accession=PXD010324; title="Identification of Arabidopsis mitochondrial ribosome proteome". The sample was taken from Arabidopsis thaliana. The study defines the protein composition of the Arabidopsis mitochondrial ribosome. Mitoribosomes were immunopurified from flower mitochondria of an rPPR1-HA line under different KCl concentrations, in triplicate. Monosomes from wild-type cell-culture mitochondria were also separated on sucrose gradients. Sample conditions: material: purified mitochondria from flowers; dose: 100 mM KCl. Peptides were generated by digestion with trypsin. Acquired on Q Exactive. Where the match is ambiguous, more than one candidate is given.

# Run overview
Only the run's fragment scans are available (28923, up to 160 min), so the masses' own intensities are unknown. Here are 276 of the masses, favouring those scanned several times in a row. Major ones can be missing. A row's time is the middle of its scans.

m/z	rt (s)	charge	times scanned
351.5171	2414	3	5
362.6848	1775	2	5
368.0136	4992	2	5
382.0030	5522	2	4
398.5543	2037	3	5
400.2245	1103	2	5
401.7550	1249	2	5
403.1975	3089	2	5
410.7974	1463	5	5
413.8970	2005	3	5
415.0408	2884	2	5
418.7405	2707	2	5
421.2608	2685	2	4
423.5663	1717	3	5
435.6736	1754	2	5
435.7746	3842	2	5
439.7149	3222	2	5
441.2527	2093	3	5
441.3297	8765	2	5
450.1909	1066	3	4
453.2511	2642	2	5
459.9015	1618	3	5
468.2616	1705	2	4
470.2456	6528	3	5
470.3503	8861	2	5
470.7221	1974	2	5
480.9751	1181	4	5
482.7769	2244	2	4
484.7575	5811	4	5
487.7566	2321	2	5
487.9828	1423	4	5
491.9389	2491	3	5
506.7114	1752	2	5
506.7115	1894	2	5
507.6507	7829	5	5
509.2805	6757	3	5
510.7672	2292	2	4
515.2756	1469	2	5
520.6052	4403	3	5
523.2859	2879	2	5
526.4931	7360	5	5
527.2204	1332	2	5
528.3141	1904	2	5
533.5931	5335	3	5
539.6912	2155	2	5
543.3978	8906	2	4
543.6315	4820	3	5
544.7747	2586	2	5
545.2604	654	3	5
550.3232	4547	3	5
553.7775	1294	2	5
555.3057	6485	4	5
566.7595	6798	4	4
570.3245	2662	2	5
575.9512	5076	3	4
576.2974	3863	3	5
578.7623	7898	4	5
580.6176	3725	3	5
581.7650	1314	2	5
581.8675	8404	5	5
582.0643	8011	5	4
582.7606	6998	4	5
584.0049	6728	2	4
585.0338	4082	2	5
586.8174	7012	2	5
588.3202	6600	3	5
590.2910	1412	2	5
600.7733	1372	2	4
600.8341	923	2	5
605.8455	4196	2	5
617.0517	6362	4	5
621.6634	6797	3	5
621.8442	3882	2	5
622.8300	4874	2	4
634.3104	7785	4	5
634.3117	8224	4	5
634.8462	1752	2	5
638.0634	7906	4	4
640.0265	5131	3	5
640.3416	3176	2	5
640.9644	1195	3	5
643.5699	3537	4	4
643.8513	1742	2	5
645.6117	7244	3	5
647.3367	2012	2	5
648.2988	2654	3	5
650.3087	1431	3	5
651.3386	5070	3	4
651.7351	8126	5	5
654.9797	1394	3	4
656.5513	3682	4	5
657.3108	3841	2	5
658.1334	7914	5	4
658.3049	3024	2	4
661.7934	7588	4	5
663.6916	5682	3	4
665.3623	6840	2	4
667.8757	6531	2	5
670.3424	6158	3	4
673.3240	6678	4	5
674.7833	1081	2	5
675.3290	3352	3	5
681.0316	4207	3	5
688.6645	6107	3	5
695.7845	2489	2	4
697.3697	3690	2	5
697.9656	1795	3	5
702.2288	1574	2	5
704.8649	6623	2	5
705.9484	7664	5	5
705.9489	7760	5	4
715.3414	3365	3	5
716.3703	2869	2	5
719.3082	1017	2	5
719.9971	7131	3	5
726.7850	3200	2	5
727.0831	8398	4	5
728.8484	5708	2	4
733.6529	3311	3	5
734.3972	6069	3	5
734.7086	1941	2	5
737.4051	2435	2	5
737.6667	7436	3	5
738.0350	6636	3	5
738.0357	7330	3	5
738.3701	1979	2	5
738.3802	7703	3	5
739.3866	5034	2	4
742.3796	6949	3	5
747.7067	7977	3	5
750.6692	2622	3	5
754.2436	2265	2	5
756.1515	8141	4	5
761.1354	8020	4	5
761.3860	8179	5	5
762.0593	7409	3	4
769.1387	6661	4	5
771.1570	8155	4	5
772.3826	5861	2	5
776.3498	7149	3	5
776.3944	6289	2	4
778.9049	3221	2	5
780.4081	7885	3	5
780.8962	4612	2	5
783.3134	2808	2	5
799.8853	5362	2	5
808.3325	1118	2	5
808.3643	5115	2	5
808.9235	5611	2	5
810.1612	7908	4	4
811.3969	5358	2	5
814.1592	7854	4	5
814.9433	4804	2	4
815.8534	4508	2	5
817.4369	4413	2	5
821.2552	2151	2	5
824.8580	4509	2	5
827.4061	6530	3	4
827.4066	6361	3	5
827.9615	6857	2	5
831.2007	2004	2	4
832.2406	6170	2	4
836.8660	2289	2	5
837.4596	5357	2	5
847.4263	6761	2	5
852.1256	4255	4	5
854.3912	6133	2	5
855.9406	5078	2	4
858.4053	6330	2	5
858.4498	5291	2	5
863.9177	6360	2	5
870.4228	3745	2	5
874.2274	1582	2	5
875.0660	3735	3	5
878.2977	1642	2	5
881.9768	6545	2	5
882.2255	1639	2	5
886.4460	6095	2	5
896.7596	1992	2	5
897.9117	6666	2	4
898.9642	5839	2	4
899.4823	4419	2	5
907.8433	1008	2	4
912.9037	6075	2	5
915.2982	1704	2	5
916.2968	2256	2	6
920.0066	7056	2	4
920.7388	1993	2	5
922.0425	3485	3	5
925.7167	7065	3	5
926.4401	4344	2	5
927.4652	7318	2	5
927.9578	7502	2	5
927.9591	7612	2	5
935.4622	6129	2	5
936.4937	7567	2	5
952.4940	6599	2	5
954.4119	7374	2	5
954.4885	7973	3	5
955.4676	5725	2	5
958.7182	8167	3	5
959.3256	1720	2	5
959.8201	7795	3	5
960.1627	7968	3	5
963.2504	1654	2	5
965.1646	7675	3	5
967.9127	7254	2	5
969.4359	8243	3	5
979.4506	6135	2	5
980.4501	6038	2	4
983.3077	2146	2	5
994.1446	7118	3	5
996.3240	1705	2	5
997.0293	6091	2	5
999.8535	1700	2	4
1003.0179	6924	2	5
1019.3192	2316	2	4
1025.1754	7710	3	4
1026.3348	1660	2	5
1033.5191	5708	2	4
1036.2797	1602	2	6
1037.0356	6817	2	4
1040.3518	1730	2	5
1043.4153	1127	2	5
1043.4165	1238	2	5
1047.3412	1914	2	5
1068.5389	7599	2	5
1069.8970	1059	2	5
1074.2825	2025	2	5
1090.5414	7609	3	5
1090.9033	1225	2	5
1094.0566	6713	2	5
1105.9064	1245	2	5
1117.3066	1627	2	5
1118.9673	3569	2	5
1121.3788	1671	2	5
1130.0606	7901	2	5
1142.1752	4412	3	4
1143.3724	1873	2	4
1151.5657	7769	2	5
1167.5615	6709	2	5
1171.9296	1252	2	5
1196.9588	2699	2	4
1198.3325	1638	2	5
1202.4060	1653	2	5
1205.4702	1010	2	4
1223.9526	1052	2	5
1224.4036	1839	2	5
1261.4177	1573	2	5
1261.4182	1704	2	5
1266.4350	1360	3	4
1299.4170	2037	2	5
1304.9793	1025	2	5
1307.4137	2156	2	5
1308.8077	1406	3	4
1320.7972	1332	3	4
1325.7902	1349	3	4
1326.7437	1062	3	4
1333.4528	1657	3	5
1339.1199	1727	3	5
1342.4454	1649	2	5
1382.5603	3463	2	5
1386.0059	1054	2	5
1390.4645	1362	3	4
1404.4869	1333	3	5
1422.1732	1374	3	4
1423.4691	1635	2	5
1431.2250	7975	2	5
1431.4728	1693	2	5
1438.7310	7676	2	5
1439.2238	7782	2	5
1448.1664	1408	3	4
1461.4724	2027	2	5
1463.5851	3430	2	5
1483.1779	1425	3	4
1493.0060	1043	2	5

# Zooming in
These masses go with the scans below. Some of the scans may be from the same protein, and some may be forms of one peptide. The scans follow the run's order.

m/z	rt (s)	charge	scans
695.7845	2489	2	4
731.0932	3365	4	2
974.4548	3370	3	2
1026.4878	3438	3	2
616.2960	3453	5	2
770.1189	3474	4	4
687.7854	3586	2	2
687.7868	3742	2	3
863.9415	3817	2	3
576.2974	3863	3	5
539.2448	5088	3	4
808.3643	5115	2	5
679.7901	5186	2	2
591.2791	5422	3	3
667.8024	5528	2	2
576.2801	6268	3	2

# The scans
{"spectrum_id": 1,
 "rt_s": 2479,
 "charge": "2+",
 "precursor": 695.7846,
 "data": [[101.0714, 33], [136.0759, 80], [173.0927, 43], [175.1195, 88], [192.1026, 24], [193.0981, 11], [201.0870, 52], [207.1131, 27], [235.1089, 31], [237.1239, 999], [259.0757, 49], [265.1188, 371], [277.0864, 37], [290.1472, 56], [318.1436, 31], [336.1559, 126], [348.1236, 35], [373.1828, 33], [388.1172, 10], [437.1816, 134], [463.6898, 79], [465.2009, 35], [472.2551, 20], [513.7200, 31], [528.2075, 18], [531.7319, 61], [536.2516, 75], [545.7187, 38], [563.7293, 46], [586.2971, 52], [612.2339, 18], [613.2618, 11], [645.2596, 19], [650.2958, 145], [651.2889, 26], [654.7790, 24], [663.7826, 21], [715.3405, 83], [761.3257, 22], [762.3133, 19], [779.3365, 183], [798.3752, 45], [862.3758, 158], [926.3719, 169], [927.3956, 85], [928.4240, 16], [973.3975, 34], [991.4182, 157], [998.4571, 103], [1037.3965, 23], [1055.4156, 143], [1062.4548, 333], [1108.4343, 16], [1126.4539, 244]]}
Leading candidate: TYAEM(ox)ENVM(ox)DR (prob. 0.99)
Labelled peaks: 175.1195 [y1]; 290.1472 [y2]; 437.1816 [y3]; 536.2516 [y4]; 650.2958 [y5]; 779.3365 [y6]; 926.3719 [y7]; 463.6898 [y7(2+)]; 1055.4156 [y8]; 528.2075 [y8(2+)]; 1126.4539 [y9]; 563.7293 [y9(2+)]; 645.2596 [y10(2+)]; 265.1188 [b2]; 336.1559 [b3]; 465.2009 [b4]; 612.2339 [b5]; 373.1828 [y3-CH4SO]; 472.2551 [y4-CH4SO]; 586.2971 [y5-CH4SO]; 715.3405 [y6-CH4SO]; 761.3257 [y6-H2O]; 762.3133 [y6-NH3]; 862.3758 [y7-CH4SO]; 991.4182 [y8-CH4SO]; 1037.3965 [y8-H2O]; 1062.4548 [y9-CH4SO]; 1108.4343 [y9-H2O]; 531.7319 [y9-CH4SO(2+)]; 613.2618 [y10-CH4SO(2+)]; 318.1436 [b3-H2O]; 237.1239 [a2]; 663.7826 [precursor-CH4SO(2+)]; 173.0927 [int. AE-CO]; 201.0870 [int. AE]; 207.1131 [int. YA-CO]; 235.1089 [int. YA]; 259.0757 [int. EM(ox)-H2O]; 277.0864 [int. EM(ox)]; 348.1236 [int. AEM(ox)]; 136.0759 [immonium Y]

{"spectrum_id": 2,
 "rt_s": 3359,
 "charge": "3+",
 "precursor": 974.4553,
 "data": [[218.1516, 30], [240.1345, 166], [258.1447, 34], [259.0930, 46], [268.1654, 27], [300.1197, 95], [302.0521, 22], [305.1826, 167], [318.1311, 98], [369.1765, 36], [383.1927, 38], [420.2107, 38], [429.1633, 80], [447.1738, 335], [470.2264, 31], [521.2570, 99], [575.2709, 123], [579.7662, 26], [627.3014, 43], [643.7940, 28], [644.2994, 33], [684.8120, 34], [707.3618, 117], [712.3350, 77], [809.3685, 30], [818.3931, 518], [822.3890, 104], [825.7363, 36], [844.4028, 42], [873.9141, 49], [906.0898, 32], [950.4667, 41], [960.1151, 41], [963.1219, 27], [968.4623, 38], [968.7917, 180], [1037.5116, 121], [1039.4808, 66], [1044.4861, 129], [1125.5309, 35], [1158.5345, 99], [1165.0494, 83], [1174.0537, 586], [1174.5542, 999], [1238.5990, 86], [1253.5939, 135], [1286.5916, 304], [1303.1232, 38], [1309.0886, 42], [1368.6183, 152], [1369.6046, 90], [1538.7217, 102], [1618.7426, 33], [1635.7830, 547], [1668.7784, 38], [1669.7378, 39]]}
Leading candidate: TSEEKPTAEANQPGLDSESKDSVTDSAK (prob. 0.99)
Labelled peaks: 218.1516 [y2]; 305.1826 [y3]; 420.2107 [y4]; 521.2570 [y5]; 707.3618 [y7]; 822.3890 [y8]; 1037.5116 [y10]; 1253.5939 [y12]; 627.3014 [y12(2+)]; 1368.6183 [y13]; 684.8120 [y13(2+)]; 1538.7217 [y15]; 1635.7830 [y16]; 818.3931 [y16(2+)]; 1039.4808 [y20(2+)]; 1125.5309 [y22(2+)]; 1174.0537 [y23(2+)]; 318.1311 [b3]; 447.1738 [b4]; 575.2709 [b5]; 844.4028 [b8]; 1044.4861 [b10]; 1158.5345 [b11]; 579.7662 [b11(2+)]; 1286.5916 [b12]; 643.7940 [b12(2+)]; 1668.7784 [b16]; 1309.0886 [b25(2+)]; 1618.7426 [y16-NH3]; 873.9141 [y17-NH3(2+)]; 1165.0494 [y23-H2O(2+)]; 300.1197 [b3-H2O]; 429.1633 [b4-H2O]; 968.4623 [precursor-H2O(3+)]; 968.7917 [precursor-NH3(3+)]; 240.1345 [int. EK-H2O]; 258.1447 [int. EK]; 259.0930 [int. EE]; 268.1654 [int. PGL]; 383.1927 [int. PGLD]; 470.2264 [int. PTAEA]; 644.2994 [b12(2+) M+1]; 1174.5542 [y23(2+) M+1]

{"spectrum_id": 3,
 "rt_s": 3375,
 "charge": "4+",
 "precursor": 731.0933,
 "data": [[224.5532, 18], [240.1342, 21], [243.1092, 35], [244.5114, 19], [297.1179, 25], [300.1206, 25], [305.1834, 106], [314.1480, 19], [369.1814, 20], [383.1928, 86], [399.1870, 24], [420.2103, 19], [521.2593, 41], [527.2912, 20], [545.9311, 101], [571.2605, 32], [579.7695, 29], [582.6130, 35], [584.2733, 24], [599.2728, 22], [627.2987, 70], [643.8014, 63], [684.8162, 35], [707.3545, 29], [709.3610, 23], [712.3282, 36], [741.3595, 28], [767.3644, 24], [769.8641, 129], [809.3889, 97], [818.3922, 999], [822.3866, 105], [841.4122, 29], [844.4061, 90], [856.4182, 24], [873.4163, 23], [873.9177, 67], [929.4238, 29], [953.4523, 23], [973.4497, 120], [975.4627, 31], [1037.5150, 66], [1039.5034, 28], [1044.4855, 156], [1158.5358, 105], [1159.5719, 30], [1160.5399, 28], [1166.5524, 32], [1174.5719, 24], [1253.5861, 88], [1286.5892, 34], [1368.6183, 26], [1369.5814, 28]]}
The same neutral mass as scan 2, at another charge and at about the same time. Recurring here: scan 2's y7, y8, y10, y12, y12(2+), y13, y13(2+) and y16(2+).
Leading candidate: TSEEKPTAEANQPGLDSESKDSVTDSAK (prob. 0.99)
Labelled peaks: 305.1834 [y3]; 420.2103 [y4]; 521.2593 [y5]; 707.3545 [y7]; 822.3866 [y8]; 1037.5150 [y10]; 1166.5524 [y11]; 1253.5861 [y12]; 627.2987 [y12(2+)]; 1368.6183 [y13]; 684.8162 [y13(2+)]; 741.3595 [y14(2+)]; 769.8641 [y15(2+)]; 818.3922 [y16(2+)]; 545.9311 [y16(3+)]; 844.4061 [b8]; 973.4497 [b9]; 1044.4855 [b10]; 1158.5358 [b11]; 579.7695 [b11(2+)]; 1286.5892 [b12]; 643.8014 [b12(2+)]; 809.3889 [y16-H2O(2+)]; 873.4163 [y17-H2O(2+)]; 300.1206 [b3-H2O]; 571.2605 [b11-NH3(2+)]; 712.3282 [b14-NH3(2+)]; 243.1092 [int. NQ]; 314.1480 [int. ANQ]; 383.1928 [int. PGLD]; 399.1870 [int. PTAE]; 584.2733 [int. PTAEAN]; 599.2728 [int. PGLDSE]

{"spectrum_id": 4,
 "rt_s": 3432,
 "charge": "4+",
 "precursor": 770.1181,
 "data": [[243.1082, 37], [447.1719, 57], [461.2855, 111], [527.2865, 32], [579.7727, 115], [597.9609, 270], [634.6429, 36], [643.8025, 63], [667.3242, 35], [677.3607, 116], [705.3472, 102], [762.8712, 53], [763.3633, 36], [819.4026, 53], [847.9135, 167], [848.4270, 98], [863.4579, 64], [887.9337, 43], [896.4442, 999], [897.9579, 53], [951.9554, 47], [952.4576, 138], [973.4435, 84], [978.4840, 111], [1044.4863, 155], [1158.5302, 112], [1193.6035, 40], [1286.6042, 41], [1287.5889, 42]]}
Compared with scan 3, the neutral mass is about 156.10 Da heavier. The peaks in common include that scan's b9, b10, b11, b11(2+), b12 and b12(2+). Moved by the same mass: that scan's y3 to 461.2855 (y4 here), y5 to 677.3607 (y6 here), y7 to 863.4579 (y8 here), y8 to 978.4840 (y9 here), y10 to 1193.6035 (y11 here).
Leading candidate: TSEEKPTAEANQPGLDSESKDSVTDSAKR (prob. 0.99)
Labelled peaks: 461.2855 [y4]; 677.3607 [y6]; 863.4579 [y8]; 978.4840 [y9]; 1193.6035 [y11]; 705.3472 [y13(2+)]; 762.8712 [y14(2+)]; 819.4026 [y15(2+)]; 847.9135 [y16(2+)]; 896.4442 [y17(2+)]; 597.9609 [y17(3+)]; 447.1719 [b4]; 973.4435 [b9]; 1044.4863 [b10]; 1158.5302 [b11]; 579.7727 [b11(2+)]; 1286.6042 [b12]; 643.8025 [b12(2+)]; 887.9337 [y17-NH3(2+)]; 951.9554 [y18-NH3(2+)]; 243.1082 [int. NQ]

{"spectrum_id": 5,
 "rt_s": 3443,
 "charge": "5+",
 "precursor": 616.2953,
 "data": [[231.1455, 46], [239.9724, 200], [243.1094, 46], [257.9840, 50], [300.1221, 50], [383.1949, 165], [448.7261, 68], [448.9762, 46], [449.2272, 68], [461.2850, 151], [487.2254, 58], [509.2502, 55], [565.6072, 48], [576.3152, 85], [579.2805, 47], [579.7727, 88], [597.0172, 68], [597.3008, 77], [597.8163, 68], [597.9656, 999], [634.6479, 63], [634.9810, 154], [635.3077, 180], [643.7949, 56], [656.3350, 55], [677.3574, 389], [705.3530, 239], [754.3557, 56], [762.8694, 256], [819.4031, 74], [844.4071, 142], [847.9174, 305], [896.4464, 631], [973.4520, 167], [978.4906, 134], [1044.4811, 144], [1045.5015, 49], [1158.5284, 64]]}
Same neutral mass as scan 4, in a different charge state and at about the same time. Shared peaks include scan 4's y6, y9, y13(2+), y14(2+), y15(2+), y16(2+), y17(2+) and y17(3+).
Leading candidate: TSEEKPTAEANQPGLDSESKDSVTDSAKR (prob. 0.99)
Labelled peaks: 461.2850 [y4]; 231.1455 [y4(2+)]; 576.3152 [y5]; 677.3574 [y6]; 978.4906 [y9]; 597.3008 [y11(2+)]; 705.3530 [y13(2+)]; 762.8694 [y14(2+)]; 819.4031 [y15(2+)]; 847.9174 [y16(2+)]; 565.6072 [y16(3+)]; 896.4464 [y17(2+)]; 597.9656 [y17(3+)]; 844.4071 [b8]; 973.4520 [b9]; 487.2254 [b9(2+)]; 1044.4811 [b10]; 1158.5284 [b11]; 579.7727 [b11(2+)]; 643.7949 [b12(2+)]; 754.3557 [y14-NH3(2+)]; 300.1221 [b3-H2O]; 243.1094 [int. NQ]; 383.1949 [int. PGLD]

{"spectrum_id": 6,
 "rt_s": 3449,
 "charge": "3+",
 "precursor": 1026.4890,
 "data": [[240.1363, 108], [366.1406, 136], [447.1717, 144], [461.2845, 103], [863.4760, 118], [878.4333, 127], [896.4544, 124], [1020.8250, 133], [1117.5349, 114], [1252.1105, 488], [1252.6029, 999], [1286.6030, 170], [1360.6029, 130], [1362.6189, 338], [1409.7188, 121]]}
Same neutral mass as scan 4, at another charge and at about the same time. Shared peaks include that scan's b4, b12, y4, y8 and y17(2+).
Leading candidate: TSEEKPTAEANQPGLDSESKDSVTDSAKR (prob. 0.60)
Labelled peaks: 461.2845 [y4]; 863.4760 [y8]; 1409.7188 [y13]; 896.4544 [y17(2+)]; 1117.5349 [y21(2+)]; 1252.1105 [y24(2+)]; 447.1717 [b4]; 1286.6030 [b12]; 1020.8250 [precursor-NH3(3+)]; 1252.6029 [y24(2+) M+1]

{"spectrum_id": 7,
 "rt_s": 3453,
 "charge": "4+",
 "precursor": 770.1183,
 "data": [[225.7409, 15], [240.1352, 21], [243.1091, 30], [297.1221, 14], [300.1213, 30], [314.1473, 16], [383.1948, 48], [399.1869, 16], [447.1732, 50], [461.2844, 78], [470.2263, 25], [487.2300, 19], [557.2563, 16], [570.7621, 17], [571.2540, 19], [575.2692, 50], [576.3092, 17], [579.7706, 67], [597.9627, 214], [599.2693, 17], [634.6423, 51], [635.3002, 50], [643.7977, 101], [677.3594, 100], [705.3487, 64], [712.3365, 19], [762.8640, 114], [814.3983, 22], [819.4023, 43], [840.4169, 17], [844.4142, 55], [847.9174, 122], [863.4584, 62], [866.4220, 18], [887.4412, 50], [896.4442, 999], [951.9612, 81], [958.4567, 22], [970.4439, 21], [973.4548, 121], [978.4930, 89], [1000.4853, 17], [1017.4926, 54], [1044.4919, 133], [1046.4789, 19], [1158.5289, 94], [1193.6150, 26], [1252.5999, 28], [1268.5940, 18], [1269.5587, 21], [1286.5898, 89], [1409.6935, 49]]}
Same precursor as scan 4 and at about the same time. Shared peaks include that scan's y9, y11, y13(2+), y14(2+), y15(2+), y16(2+), y17(2+) and y17(3+).
Leading candidate: TSEEKPTAEANQPGLDSESKDSVTDSAKR (prob. 0.99)
Labelled peaks: 461.2844 [y4]; 576.3092 [y5]; 677.3594 [y6]; 863.4584 [y8]; 978.4930 [y9]; 1193.6150 [y11]; 1409.6935 [y13]; 705.3487 [y13(2+)]; 762.8640 [y14(2+)]; 819.4023 [y15(2+)]; 847.9174 [y16(2+)]; 896.4442 [y17(2+)]; 597.9627 [y17(3+)]; 1017.4926 [y19(2+)]; 447.1732 [b4]; 575.2692 [b5]; 844.4142 [b8]; 973.4548 [b9]; 487.2300 [b9(2+)]; 1044.4919 [b10]; 1158.5289 [b11]; 579.7706 [b11(2+)]; 1286.5898 [b12]; 643.7977 [b12(2+)]; 887.4412 [y17-H2O(2+)]; 951.9612 [y18-NH3(2+)]; 300.1213 [b3-H2O]; 557.2563 [b5-H2O]; 570.7621 [b11-H2O(2+)]; 571.2540 [b11-NH3(2+)]; 1268.5940 [b12-H2O]; 1269.5587 [b12-NH3]; 243.1091 [int. NQ]; 314.1473 [int. ANQ]; 383.1948 [int. PGLD]; 399.1869 [int. PTAE]; 470.2263 [int. PTAEA]; 599.2693 [int. PGLDSE]

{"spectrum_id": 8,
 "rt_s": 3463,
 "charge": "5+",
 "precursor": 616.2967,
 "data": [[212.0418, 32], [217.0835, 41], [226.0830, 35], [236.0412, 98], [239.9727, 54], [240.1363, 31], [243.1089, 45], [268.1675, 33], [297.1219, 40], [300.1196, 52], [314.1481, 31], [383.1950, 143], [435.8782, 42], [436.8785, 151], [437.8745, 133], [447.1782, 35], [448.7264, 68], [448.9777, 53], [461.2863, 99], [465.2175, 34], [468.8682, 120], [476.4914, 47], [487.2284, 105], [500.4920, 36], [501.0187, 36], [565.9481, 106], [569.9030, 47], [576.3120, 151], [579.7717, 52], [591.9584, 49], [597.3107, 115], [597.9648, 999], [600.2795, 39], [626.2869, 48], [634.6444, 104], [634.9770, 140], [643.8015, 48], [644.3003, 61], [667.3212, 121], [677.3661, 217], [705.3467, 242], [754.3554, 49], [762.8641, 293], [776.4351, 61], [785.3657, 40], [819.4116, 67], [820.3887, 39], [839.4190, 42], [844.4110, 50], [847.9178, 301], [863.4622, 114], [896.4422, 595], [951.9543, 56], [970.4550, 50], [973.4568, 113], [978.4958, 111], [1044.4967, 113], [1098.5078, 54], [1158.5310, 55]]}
Same neutral mass as scan 7, in a different charge state and at about the same time. Recurring here: scan 7's y8, y9, y13(2+), y14(2+), y15(2+), y16(2+), y17(2+) and y17(3+).
Leading candidate: TSEEKPTAEANQPGLDSESKDSVTDSAKR (prob. 0.99)
Labelled peaks: 461.2863 [y4]; 576.3120 [y5]; 677.3661 [y6]; 776.4351 [y7]; 863.4622 [y8]; 978.4958 [y9]; 597.3107 [y11(2+)]; 705.3467 [y13(2+)]; 762.8641 [y14(2+)]; 819.4116 [y15(2+)]; 847.9178 [y16(2+)]; 896.4422 [y17(2+)]; 597.9648 [y17(3+)]; 447.1782 [b4]; 844.4110 [b8]; 973.4568 [b9]; 487.2284 [b9(2+)]; 1044.4967 [b10]; 1158.5310 [b11]; 579.7717 [b11(2+)]; 643.8015 [b12(2+)]; 754.3554 [y14-NH3(2+)]; 839.4190 [y16-NH3(2+)]; 951.9543 [y18-NH3(2+)]; 300.1196 [b3-H2O]; 217.0835 [int. SE]; 243.1089 [int. NQ]; 268.1675 [int. PGL]; 314.1481 [int. ANQ]; 383.1950 [int. PGLD]; 644.3003 [b12(2+) M+1]

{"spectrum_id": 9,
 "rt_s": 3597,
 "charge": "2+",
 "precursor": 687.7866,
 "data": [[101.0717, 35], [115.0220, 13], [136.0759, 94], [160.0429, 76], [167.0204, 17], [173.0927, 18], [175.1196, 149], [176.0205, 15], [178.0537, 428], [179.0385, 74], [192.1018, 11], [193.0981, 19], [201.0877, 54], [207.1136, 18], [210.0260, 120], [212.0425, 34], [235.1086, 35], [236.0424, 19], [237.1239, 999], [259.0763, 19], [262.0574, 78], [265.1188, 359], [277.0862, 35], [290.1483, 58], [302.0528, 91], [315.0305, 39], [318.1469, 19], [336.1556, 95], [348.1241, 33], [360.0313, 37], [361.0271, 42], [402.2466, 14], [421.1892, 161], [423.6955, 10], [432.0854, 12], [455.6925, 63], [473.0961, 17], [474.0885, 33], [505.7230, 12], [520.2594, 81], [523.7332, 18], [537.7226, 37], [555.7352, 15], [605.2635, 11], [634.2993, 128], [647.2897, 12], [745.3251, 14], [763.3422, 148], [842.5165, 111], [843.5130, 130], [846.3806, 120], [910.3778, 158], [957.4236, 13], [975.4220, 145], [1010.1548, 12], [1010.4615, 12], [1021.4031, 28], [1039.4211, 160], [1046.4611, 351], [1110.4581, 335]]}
Against scan 1, this peptide measures about 16.00 Da lighter. Recurring here: that scan's b2, b3, y1 and y2. Moved by the same mass: that scan's y3 to 421.1892, y4 to 520.2594, y5 to 634.2993, y6 to 763.3422, y7 to 910.3778.
Leading candidate: TYAEM(ox)ENVMDR (prob. 0.99)
Labelled peaks: 175.1196 [y1]; 290.1483 [y2]; 421.1892 [y3]; 520.2594 [y4]; 634.2993 [y5]; 763.3422 [y6]; 910.3778 [y7]; 455.6925 [y7(2+)]; 1039.4211 [y8]; 1110.4581 [y9]; 555.7352 [y9(2+)]; 265.1188 [b2]; 336.1556 [b3]; 745.3251 [y6-H2O]; 846.3806 [y7-CH4SO]; 423.6955 [y7-CH4SO(2+)]; 975.4220 [y8-CH4SO]; 1021.4031 [y8-H2O]; 1046.4611 [y9-CH4SO]; 523.7332 [y9-CH4SO(2+)]; 318.1469 [b3-H2O]; 237.1239 [a2]; 173.0927 [int. AE-CO]; 201.0877 [int. AE]; 207.1136 [int. YA-CO]; 235.1086 [int. YA]; 259.0763 [int. EM(ox)-H2O]; 277.0862 [int. EM(ox)]; 348.1241 [int. AEM(ox)]; 136.0759 [immonium Y]

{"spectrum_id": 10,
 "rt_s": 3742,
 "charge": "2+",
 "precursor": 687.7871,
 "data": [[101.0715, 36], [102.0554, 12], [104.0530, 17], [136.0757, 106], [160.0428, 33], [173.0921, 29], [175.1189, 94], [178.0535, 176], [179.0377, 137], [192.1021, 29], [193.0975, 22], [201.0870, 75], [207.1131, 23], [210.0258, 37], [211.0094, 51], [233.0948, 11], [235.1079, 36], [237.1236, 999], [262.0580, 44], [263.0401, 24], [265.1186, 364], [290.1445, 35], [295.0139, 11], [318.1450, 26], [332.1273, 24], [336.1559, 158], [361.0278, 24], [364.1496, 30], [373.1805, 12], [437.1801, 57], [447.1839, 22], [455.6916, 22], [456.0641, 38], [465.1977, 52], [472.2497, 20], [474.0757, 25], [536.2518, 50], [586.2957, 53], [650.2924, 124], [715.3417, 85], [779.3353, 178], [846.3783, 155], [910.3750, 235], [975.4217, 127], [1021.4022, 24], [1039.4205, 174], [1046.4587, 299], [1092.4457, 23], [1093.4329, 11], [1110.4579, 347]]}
Same precursor as scan 9, but 2 min later. A modification may sit on another residue here, which would move the fragments between the two sites. The peaks in common include that scan's b2, b3, y1, y2, y7, y7(2+), y8 and y9.
Leading candidate: TYAEMENVM(ox)DR (prob. 0.99)
Labelled peaks: 175.1189 [y1]; 290.1445 [y2]; 437.1801 [y3]; 536.2518 [y4]; 650.2924 [y5]; 779.3353 [y6]; 910.3750 [y7]; 455.6916 [y7(2+)]; 1039.4205 [y8]; 1110.4579 [y9]; 265.1186 [b2]; 336.1559 [b3]; 465.1977 [b4]; 373.1805 [y3-CH4SO]; 472.2497 [y4-CH4SO]; 586.2957 [y5-CH4SO]; 715.3417 [y6-CH4SO]; 846.3783 [y7-CH4SO]; 975.4217 [y8-CH4SO]; 1021.4022 [y8-H2O]; 1046.4587 [y9-CH4SO]; 1092.4457 [y9-H2O]; 1093.4329 [y9-NH3]; 318.1450 [b3-H2O]; 447.1839 [b4-H2O]; 237.1236 [a2]; 173.0921 [int. AE-CO]; 201.0870 [int. AE]; 207.1131 [int. YA-CO]; 235.1079 [int. YA]; 332.1273 [int. AEM]; 364.1496 [int. YAE]; 102.0554 [immonium E]; 104.0530 [immonium M]; 136.0757 [immonium Y]

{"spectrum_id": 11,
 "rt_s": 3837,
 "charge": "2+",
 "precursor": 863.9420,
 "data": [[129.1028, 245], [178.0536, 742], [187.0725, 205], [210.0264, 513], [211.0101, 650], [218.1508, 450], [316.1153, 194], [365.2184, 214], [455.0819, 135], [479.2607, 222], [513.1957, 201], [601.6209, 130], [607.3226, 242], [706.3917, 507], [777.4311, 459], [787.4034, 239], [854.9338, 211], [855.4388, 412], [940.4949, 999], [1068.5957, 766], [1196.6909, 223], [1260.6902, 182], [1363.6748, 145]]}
Leading candidate: DAENTKKYAVQNFAK (prob. 0.99)
Labelled peaks: 218.1508 [y2]; 365.2184 [y3]; 479.2607 [y4]; 607.3226 [y5]; 706.3917 [y6]; 777.4311 [y7]; 940.4949 [y8]; 1068.5957 [y9]; 1196.6909 [y10]; 187.0725 [b2]; 316.1153 [b3]; 787.4034 [b7]; 129.1028 [y1-H2O]; 513.1957 [b5-H2O]; 854.9338 [precursor-H2O(2+)]; 855.4388 [precursor-NH3(2+)]

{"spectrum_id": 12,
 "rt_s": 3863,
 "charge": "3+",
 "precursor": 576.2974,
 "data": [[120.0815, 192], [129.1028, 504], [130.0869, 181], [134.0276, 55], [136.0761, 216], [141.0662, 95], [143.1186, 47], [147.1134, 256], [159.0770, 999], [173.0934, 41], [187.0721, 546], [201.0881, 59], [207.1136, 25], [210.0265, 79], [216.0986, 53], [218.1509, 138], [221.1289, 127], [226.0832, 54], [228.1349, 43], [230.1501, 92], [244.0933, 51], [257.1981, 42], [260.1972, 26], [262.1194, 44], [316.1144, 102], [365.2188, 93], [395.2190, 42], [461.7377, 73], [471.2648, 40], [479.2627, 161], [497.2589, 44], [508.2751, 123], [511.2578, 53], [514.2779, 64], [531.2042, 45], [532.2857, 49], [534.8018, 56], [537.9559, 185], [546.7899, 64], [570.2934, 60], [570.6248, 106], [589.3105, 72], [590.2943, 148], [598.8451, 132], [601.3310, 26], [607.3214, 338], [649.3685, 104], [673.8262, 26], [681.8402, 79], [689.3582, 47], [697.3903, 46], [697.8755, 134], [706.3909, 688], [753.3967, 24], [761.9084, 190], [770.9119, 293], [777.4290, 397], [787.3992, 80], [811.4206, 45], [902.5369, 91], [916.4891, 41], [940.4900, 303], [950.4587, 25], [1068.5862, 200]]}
Same neutral mass as scan 11, at another charge and at about the same time. Shared peaks include that scan's y2, y3, y4, y5, y6, y7, y8 and y9.
Leading candidate: DAENTKKYAVQNFAK (prob. 0.99)
Labelled peaks: 147.1134 [y1]; 218.1509 [y2]; 365.2188 [y3]; 479.2627 [y4]; 607.3214 [y5]; 706.3909 [y6]; 777.4290 [y7]; 940.4900 [y8]; 1068.5862 [y9]; 534.8018 [y9(2+)]; 598.8451 [y10(2+)]; 649.3685 [y11(2+)]; 471.2648 [y12(3+)]; 770.9119 [y13(2+)]; 514.2779 [y13(3+)]; 537.9559 [y14(3+)]; 187.0721 [b2]; 316.1144 [b3]; 531.2042 [b5]; 787.3992 [b7]; 950.4587 [b8]; 511.2578 [b9(2+)]; 681.8402 [b12(2+)]; 129.1028 [y1-H2O]; 130.0869 [y1-NH3]; 590.2943 [y5-NH3]; 689.3582 [y6-NH3]; 697.3903 [y12-H2O(2+)]; 697.8755 [y12-NH3(2+)]; 761.9084 [y13-H2O(2+)]; 159.0770 [a2]; 570.2934 [precursor-H2O(3+)]; 570.6248 [precursor-NH3(3+)]; 173.0934 [int. AE-CO]; 201.0881 [int. AE]; 216.0986 [int. NT]; 226.0832 [int. EN-H2O]; 228.1349 [int. VQ]; 230.1501 [int. TK]; 244.0933 [int. EN]; 257.1981 [int. KK]; 262.1194 [int. NF]; 120.0815 [immonium F]; 136.0761 [immonium Y]

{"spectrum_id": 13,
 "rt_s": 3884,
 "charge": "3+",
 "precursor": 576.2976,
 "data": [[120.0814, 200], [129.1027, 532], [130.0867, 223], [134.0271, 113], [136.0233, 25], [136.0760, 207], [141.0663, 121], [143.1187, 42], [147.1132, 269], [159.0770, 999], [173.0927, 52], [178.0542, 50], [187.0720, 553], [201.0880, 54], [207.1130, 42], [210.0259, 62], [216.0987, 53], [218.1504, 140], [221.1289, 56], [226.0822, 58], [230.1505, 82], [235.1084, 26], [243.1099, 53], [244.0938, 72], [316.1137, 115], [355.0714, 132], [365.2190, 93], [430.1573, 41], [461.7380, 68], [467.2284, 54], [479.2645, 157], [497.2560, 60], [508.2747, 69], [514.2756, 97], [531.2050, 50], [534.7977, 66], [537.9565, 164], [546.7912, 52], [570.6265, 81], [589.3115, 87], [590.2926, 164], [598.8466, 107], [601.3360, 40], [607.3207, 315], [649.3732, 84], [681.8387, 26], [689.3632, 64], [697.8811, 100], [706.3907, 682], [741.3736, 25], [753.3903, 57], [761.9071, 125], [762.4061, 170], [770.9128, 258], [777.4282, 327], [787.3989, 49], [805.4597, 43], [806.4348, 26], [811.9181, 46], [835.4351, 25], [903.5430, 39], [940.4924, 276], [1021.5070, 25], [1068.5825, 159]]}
Same precursor as scan 12 and at about the same time. Recurring here: that scan's y8, y9, y9(2+), y10(2+), y11(2+), y13(2+), y13(3+) and y14(3+).
Leading candidate: DAENTKKYAVQNFAK (prob. 0.99)
Labelled peaks: 147.1132 [y1]; 218.1504 [y2]; 365.2190 [y3]; 479.2645 [y4]; 607.3207 [y5]; 706.3907 [y6]; 777.4282 [y7]; 940.4924 [y8]; 1068.5825 [y9]; 534.7977 [y9(2+)]; 598.8466 [y10(2+)]; 649.3732 [y11(2+)]; 770.9128 [y13(2+)]; 514.2756 [y13(3+)]; 806.4348 [y14(2+)]; 537.9565 [y14(3+)]; 187.0720 [b2]; 316.1137 [b3]; 430.1573 [b4]; 531.2050 [b5]; 787.3989 [b7]; 1021.5070 [b9]; 681.8387 [b12(2+)]; 129.1027 [y1-H2O]; 130.0867 [y1-NH3]; 590.2926 [y5-NH3]; 689.3632 [y6-NH3]; 697.8811 [y12-NH3(2+)]; 761.9071 [y13-H2O(2+)]; 762.4061 [y13-NH3(2+)]; 159.0770 [a2]; 570.6265 [precursor-NH3(3+)]; 173.0927 [int. AE-CO]; 201.0880 [int. AE]; 207.1130 [int. YA-CO]; 216.0987 [int. NT]; 226.0822 [int. EN-H2O]; 230.1505 [int. TK]; 235.1084 [int. YA]; 243.1099 [int. QN]; 244.0938 [int. EN]; 120.0814 [immonium F]; 136.0760 [immonium Y]

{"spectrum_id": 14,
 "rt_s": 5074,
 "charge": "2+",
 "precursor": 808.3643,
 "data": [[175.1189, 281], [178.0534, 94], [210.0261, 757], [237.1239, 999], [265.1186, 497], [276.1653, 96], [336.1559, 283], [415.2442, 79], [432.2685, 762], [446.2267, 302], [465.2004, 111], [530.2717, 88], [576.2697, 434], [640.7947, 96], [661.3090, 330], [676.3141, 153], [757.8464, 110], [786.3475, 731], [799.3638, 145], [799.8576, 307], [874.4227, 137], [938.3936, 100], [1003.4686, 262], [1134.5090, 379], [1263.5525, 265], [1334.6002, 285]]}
Against scan 1, this peptide measures about 225.16 Da heavier. The peaks in common include that scan's b2, b3, b4 and y1. Shifted by that mass, divided by the ion's charge: that scan's y7(2+) to 576.2697 (y9(2+) here), y8(2+) to 640.7947 (y10(2+) here), y9(2+) to 676.3141 (y11(2+) here), y10(2+) to 757.8464 (y12(2+) here).
Leading candidate: TYAEMENVMDRTR (prob. 0.99)
Labelled peaks: 175.1189 [y1]; 276.1653 [y2]; 432.2685 [y3]; 446.2267 [y7(2+)]; 576.2697 [y9(2+)]; 640.7947 [y10(2+)]; 676.3141 [y11(2+)]; 757.8464 [y12(2+)]; 265.1186 [b2]; 336.1559 [b3]; 465.2004 [b4]; 938.3936 [b8]; 415.2442 [y3-NH3]; 530.2717 [y4-NH3]; 661.3090 [y5-NH3]; 874.4227 [y7-NH3]; 1003.4686 [y8-NH3]; 1134.5090 [y9-NH3]; 1263.5525 [y10-NH3]; 1334.6002 [y11-NH3]; 237.1239 [a2]; 799.3638 [precursor-H2O(2+)]; 799.8576 [precursor-NH3(2+)]

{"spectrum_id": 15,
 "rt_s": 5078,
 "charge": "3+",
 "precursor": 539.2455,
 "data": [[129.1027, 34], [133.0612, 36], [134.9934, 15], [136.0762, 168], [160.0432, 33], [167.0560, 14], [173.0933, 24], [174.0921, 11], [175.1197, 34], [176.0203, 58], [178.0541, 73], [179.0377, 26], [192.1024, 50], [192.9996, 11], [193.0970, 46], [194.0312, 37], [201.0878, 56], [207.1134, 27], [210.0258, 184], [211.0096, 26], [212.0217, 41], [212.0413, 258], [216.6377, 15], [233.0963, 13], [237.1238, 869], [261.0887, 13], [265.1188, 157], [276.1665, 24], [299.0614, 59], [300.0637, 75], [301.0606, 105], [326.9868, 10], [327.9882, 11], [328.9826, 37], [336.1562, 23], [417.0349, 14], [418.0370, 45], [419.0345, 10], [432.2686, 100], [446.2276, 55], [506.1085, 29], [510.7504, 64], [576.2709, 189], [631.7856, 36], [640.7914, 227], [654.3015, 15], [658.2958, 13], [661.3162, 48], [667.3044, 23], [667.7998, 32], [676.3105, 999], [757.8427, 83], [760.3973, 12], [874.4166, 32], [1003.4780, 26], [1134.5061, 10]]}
The same neutral mass as scan 14, at another charge and at about the same time. Recurring here: that scan's y1, y2, y3, y7(2+), y9(2+), y10(2+), y11(2+) and y12(2+).
Leading candidate: TYAEMENVMDRTR (prob. 0.99)
Labelled peaks: 175.1197 [y1]; 276.1665 [y2]; 432.2686 [y3]; 216.6377 [y3(2+)]; 446.2276 [y7(2+)]; 510.7504 [y8(2+)]; 576.2709 [y9(2+)]; 640.7914 [y10(2+)]; 676.3105 [y11(2+)]; 757.8427 [y12(2+)]; 265.1188 [b2]; 336.1562 [b3]; 661.3162 [y5-NH3]; 874.4166 [y7-NH3]; 1134.5061 [y9-NH3]; 631.7856 [y10-H2O(2+)]; 667.3044 [y11-H2O(2+)]; 667.7998 [y11-NH3(2+)]; 237.1238 [a2]; 173.0933 [int. AE-CO]; 201.0878 [int. AE]; 233.0963 [int. EM-CO]; 261.0887 [int. EM]; 136.0762 [immonium Y]

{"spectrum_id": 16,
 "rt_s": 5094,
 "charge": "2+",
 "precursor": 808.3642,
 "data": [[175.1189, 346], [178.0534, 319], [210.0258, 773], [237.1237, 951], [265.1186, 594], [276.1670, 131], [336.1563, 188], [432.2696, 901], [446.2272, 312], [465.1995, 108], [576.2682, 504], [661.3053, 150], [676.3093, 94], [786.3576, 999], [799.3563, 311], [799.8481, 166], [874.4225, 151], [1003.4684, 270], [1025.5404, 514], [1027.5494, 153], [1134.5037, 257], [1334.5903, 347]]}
The same precursor as scan 14 and at about the same time. Shared peaks include that scan's b3, b4, y1, y2, y3, y7(2+), y9(2+) and y11(2+).
Leading candidate: TYAEMENVMDRTR (prob. 0.99)
Labelled peaks: 175.1189 [y1]; 276.1670 [y2]; 432.2696 [y3]; 446.2272 [y7(2+)]; 576.2682 [y9(2+)]; 676.3093 [y11(2+)]; 265.1186 [b2]; 336.1563 [b3]; 465.1995 [b4]; 661.3053 [y5-NH3]; 874.4225 [y7-NH3]; 1003.4684 [y8-NH3]; 1134.5037 [y9-NH3]; 1334.5903 [y11-NH3]; 237.1237 [a2]; 799.3563 [precursor-H2O(2+)]; 799.8481 [precursor-NH3(2+)]

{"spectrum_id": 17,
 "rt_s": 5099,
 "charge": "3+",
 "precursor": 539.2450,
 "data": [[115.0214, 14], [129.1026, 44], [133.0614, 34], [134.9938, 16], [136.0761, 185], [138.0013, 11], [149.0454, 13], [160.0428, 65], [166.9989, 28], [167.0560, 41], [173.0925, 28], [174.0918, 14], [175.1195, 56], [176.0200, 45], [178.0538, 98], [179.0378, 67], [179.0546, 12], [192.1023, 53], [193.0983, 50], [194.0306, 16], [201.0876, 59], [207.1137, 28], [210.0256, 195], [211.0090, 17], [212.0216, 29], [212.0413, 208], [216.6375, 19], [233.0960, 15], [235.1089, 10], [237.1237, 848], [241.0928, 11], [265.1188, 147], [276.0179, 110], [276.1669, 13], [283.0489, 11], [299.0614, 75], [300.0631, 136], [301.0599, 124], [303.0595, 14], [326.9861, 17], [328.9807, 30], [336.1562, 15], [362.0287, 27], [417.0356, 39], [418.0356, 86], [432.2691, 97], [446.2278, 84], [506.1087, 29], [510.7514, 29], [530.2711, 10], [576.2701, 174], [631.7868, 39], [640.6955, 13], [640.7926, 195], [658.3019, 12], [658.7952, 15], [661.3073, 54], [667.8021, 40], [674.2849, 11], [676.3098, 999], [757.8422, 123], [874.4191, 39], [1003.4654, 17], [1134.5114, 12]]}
The same neutral mass as scan 16, at another charge and at about the same time. The peaks in common include scan 16's b2, b3, y1, y2, y3, y7(2+), y9(2+) and y11(2+).
Leading candidate: TYAEMENVMDRTR (prob. 0.99)
Labelled peaks: 175.1195 [y1]; 276.1669 [y2]; 432.2691 [y3]; 216.6375 [y3(2+)]; 446.2278 [y7(2+)]; 510.7514 [y8(2+)]; 576.2701 [y9(2+)]; 640.7926 [y10(2+)]; 676.3098 [y11(2+)]; 757.8422 [y12(2+)]; 265.1188 [b2]; 336.1562 [b3]; 530.2711 [y4-NH3]; 661.3073 [y5-NH3]; 874.4191 [y7-NH3]; 1003.4654 [y8-NH3]; 1134.5114 [y9-NH3]; 631.7868 [y10-H2O(2+)]; 667.8021 [y11-NH3(2+)]; 237.1237 [a2]; 173.0925 [int. AE-CO]; 201.0876 [int. AE]; 207.1137 [int. YA-CO]; 235.1089 [int. YA]; 136.0761 [immonium Y]

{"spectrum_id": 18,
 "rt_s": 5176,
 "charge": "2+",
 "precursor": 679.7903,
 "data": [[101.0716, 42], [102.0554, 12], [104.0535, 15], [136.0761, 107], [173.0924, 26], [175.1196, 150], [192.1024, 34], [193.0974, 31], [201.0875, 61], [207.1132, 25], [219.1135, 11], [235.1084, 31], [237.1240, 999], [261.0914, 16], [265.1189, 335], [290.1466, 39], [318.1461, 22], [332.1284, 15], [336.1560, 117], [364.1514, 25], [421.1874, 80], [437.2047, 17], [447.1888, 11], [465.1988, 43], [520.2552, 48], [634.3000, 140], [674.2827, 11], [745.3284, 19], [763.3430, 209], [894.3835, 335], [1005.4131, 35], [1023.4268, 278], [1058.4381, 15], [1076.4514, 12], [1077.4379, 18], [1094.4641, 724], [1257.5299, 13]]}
Against scan 9, the neutral mass is about 15.99 Da lighter. Shared peaks include scan 9's b2, b3, y1, y2, y3, y4, y5 and y6. Shifted by that mass: that scan's y7 to 894.3835, y8 to 1023.4268, y9 to 1094.4641.
Leading candidate: TYAEMENVMDR (prob. 0.99)
Labelled peaks: 175.1196 [y1]; 290.1466 [y2]; 421.1874 [y3]; 520.2552 [y4]; 634.3000 [y5]; 763.3430 [y6]; 894.3835 [y7]; 1023.4268 [y8]; 1094.4641 [y9]; 1257.5299 [y10]; 265.1189 [b2]; 336.1560 [b3]; 465.1988 [b4]; 745.3284 [y6-H2O]; 1005.4131 [y8-H2O]; 1076.4514 [y9-H2O]; 1077.4379 [y9-NH3]; 318.1461 [b3-H2O]; 447.1888 [b4-H2O]; 237.1240 [a2]; 437.2047 [a4]; 173.0924 [int. AE-CO]; 201.0875 [int. AE]; 207.1132 [int. YA-CO]; 235.1084 [int. YA]; 261.0914 [int. EM]; 332.1284 [int. AEM]; 364.1514 [int. YAE]; 102.0554 [immonium E]; 104.0535 [immonium M]; 136.0761 [immonium Y]

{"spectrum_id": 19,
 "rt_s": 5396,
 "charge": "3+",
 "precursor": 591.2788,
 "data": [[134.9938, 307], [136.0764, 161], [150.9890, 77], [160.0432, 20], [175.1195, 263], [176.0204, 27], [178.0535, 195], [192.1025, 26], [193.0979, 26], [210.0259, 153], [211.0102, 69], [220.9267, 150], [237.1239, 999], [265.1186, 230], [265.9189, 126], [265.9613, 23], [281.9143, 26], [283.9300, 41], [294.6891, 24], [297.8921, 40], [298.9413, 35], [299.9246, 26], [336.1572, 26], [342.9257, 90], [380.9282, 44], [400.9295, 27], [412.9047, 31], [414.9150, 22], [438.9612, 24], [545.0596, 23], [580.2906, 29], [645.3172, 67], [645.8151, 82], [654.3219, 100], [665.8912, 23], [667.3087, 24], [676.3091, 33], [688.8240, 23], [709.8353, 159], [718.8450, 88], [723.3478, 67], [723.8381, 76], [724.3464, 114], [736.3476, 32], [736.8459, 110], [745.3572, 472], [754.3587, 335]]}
Compared with scan 15, the neutral mass is about 156.10 Da heavier. The peaks in common include scan 15's b2, b3 and y1. Shifted by that mass, divided by the ion's charge: scan 15's y3(2+) to 294.6891 (y4(2+) here), y9(2+) to 654.3219 (y10(2+) here), y10(2+) to 718.8450 (y11(2+) here), y11(2+) to 754.3587 (y12(2+) here).
Leading candidate: TYAEMENVMDRTRR (prob. 0.80)
Labelled peaks: 175.1195 [y1]; 294.6891 [y4(2+)]; 654.3219 [y10(2+)]; 718.8450 [y11(2+)]; 754.3587 [y12(2+)]; 265.1186 [b2]; 336.1572 [b3]; 580.2906 [y9-NH3(2+)]; 645.3172 [y10-H2O(2+)]; 645.8151 [y10-NH3(2+)]; 709.8353 [y11-H2O(2+)]; 745.3572 [y12-H2O(2+)]; 237.1239 [a2]; 136.0764 [immonium Y]

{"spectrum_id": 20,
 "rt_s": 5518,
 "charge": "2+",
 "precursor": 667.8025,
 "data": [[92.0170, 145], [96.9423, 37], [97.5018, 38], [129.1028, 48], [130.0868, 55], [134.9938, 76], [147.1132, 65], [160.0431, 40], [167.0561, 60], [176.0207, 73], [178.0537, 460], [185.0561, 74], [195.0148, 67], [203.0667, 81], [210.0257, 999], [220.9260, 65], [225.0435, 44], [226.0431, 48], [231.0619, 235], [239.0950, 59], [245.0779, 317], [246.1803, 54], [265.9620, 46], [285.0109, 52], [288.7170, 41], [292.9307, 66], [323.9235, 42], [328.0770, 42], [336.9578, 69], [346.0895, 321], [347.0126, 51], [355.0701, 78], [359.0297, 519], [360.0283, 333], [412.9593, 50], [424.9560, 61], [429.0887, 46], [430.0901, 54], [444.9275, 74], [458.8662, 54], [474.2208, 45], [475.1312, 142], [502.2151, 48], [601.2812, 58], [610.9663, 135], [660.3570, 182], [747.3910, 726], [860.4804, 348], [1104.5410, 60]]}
Leading candidate: DDDELSADDLVK (prob. 0.99)
Labelled peaks: 147.1132 [y1]; 246.1803 [y2]; 660.3570 [y6]; 747.3910 [y7]; 860.4804 [y8]; 1104.5410 [y10]; 231.0619 [b2]; 346.0895 [b3]; 475.1312 [b4]; 129.1028 [y1-H2O]; 130.0868 [y1-NH3]; 601.2812 [y11-H2O(2+)]; 328.0770 [b3-H2O]; 203.0667 [a2]

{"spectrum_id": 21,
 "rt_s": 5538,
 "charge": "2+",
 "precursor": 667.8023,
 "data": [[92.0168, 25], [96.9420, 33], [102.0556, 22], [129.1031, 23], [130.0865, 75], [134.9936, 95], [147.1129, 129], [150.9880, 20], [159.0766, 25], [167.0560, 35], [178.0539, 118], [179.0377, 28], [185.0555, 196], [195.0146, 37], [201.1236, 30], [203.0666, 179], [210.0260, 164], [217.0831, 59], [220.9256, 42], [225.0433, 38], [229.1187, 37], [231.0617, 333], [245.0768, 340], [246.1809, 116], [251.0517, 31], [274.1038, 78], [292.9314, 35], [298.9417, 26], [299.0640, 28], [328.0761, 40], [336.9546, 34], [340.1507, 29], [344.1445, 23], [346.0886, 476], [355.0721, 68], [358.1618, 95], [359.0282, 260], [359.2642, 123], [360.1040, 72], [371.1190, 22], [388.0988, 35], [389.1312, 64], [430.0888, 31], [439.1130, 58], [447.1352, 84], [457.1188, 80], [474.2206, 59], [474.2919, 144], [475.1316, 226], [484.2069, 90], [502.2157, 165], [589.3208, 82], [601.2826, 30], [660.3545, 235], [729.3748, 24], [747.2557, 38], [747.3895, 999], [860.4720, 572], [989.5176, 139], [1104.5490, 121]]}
The same precursor as scan 20 and at about the same time. Shared peaks include that scan's b3, b4, y1, y2, y6, y7, y8 and y10.
Leading candidate: DDDELSADDLVK (prob. 0.99)
Labelled peaks: 147.1129 [y1]; 246.1809 [y2]; 359.2642 [y3]; 474.2919 [y4]; 589.3208 [y5]; 660.3545 [y6]; 747.3895 [y7]; 860.4720 [y8]; 989.5176 [y9]; 1104.5490 [y10]; 231.0617 [b2]; 346.0886 [b3]; 475.1316 [b4]; 129.1031 [y1-H2O]; 130.0865 [y1-NH3]; 729.3748 [y7-H2O]; 601.2826 [y11-H2O(2+)]; 328.0761 [b3-H2O]; 457.1188 [b4-H2O]; 203.0666 [a2]; 447.1352 [a4]; 159.0766 [int. SA]; 201.1236 [int. LS]; 217.0831 [int. DE-CO]; 229.1187 [int. DL]; 245.0768 [int. DE]; 274.1038 [int. SAD]; 340.1507 [int. DEL-H2O]; 344.1445 [int. DDL]; 358.1618 [int. DEL]; 360.1040 [int. DDE]; 389.1312 [int. SADD]; 102.0556 [immonium E]

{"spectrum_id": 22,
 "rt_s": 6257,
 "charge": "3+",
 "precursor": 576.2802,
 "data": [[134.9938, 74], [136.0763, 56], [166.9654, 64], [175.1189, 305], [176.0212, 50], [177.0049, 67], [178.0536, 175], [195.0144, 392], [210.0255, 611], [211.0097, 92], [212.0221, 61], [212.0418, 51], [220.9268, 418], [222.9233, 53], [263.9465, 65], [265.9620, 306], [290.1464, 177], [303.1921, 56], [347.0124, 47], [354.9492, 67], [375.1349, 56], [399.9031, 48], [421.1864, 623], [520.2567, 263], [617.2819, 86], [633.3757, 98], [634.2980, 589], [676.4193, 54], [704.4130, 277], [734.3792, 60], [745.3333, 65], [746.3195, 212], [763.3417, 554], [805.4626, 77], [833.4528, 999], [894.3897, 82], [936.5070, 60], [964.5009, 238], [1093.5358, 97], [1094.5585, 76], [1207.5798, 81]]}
Compared with scan 18, this peptide measures about 368.25 Da heavier. The peaks in common include that scan's y1, y2, y3, y4, y5, y6 and y7. Shifted by that mass: scan 18's b2 to 633.3757 (b5 here), b3 to 704.4130 (b6 here), b4 to 833.4528 (b7 here).
Leading candidate: VLRTYAEMENVMDR (prob. 0.99)
Labelled peaks: 175.1189 [y1]; 290.1464 [y2]; 421.1864 [y3]; 520.2567 [y4]; 634.2980 [y5]; 763.3417 [y6]; 894.3897 [y7]; 633.3757 [b5]; 704.4130 [b6]; 833.4528 [b7]; 964.5009 [b8]; 1093.5358 [b9]; 1207.5798 [b10]; 745.3333 [y6-H2O]; 746.3195 [y6-NH3]; 676.4193 [a6]; 805.4626 [a7]; 375.1349 [int. MEN]; 136.0763 [immonium Y]

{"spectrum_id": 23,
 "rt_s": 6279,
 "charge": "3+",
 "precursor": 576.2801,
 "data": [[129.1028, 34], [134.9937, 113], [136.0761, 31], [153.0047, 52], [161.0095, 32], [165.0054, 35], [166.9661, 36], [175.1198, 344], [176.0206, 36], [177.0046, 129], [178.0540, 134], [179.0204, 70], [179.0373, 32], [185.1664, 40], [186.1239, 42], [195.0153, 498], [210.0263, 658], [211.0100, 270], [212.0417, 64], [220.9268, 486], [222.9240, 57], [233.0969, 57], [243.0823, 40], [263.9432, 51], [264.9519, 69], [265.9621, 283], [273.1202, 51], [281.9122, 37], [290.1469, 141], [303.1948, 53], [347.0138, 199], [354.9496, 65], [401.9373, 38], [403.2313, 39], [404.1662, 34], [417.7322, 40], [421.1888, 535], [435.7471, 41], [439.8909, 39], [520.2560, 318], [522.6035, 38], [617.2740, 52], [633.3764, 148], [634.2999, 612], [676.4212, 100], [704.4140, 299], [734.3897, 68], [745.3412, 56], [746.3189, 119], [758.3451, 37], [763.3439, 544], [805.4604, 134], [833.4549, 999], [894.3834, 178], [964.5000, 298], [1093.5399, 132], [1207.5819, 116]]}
Same precursor as scan 22 and at about the same time. Recurring here: scan 22's b10, y1, y2, y3, y4, y5, y6 and y7.
Leading candidate: VLRTYAEMENVMDR (prob. 0.99)
Labelled peaks: 175.1198 [y1]; 290.1469 [y2]; 421.1888 [y3]; 520.2560 [y4]; 634.2999 [y5]; 763.3439 [y6]; 894.3834 [y7]; 633.3764 [b5]; 704.4140 [b6]; 833.4549 [b7]; 964.5000 [b8]; 1093.5399 [b9]; 1207.5819 [b10]; 273.1202 [y2-NH3]; 404.1662 [y3-NH3]; 617.2740 [y5-NH3]; 746.3189 [y6-NH3]; 185.1664 [a2]; 676.4212 [a6]; 805.4604 [a7]; 136.0761 [immonium Y]

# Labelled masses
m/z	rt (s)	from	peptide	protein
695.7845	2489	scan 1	TYAEM(ox)ENVM(ox)DR	Mge2
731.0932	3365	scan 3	TSEEKPTAEANQPGLDSESKDSVTDSAK	Mge2
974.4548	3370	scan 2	TSEEKPTAEANQPGLDSESKDSVTDSAK	Mge2
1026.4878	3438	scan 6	TSEEKPTAEANQPGLDSESKDSVTDSAKR (uncertain)	Mge2, if the peptide is right
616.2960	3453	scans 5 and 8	TSEEKPTAEANQPGLDSESKDSVTDSAKR	Mge2
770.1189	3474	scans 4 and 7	TSEEKPTAEANQPGLDSESKDSVTDSAKR	Mge2
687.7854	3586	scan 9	TYAEM(ox)ENVMDR	Mge2
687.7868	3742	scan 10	TYAEMENVM(ox)DR	Mge2
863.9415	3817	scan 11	DAENTKKYAVQNFAK	Mge2
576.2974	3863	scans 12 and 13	DAENTKKYAVQNFAK	Mge2
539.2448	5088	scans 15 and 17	TYAEMENVMDRTR	Mge2
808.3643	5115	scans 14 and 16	TYAEMENVMDRTR	Mge2
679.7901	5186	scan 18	TYAEMENVMDR	Mge2
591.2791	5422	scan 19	TYAEMENVMDRTRR (uncertain)	Mge2, if the peptide is right
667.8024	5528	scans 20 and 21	DDDELSADDLVK	Mge2
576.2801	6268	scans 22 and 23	VLRTYAEMENVMDR	Mge2

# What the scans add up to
- Scans 1, 2, 3, 4, 5, 7, 8, 9, 10, 11, 12, 13, 14, 15, 16, 17, 18, 20, 21, 22 and 23: 7 peptides of GrpE protein homolog 2, mitochondrial (Mge2, Q8LB47). These scans cover residues 87-115, 135-146, 169-184 and 186-200 of its 327 residues. Scans 6 and 19 may belong here too.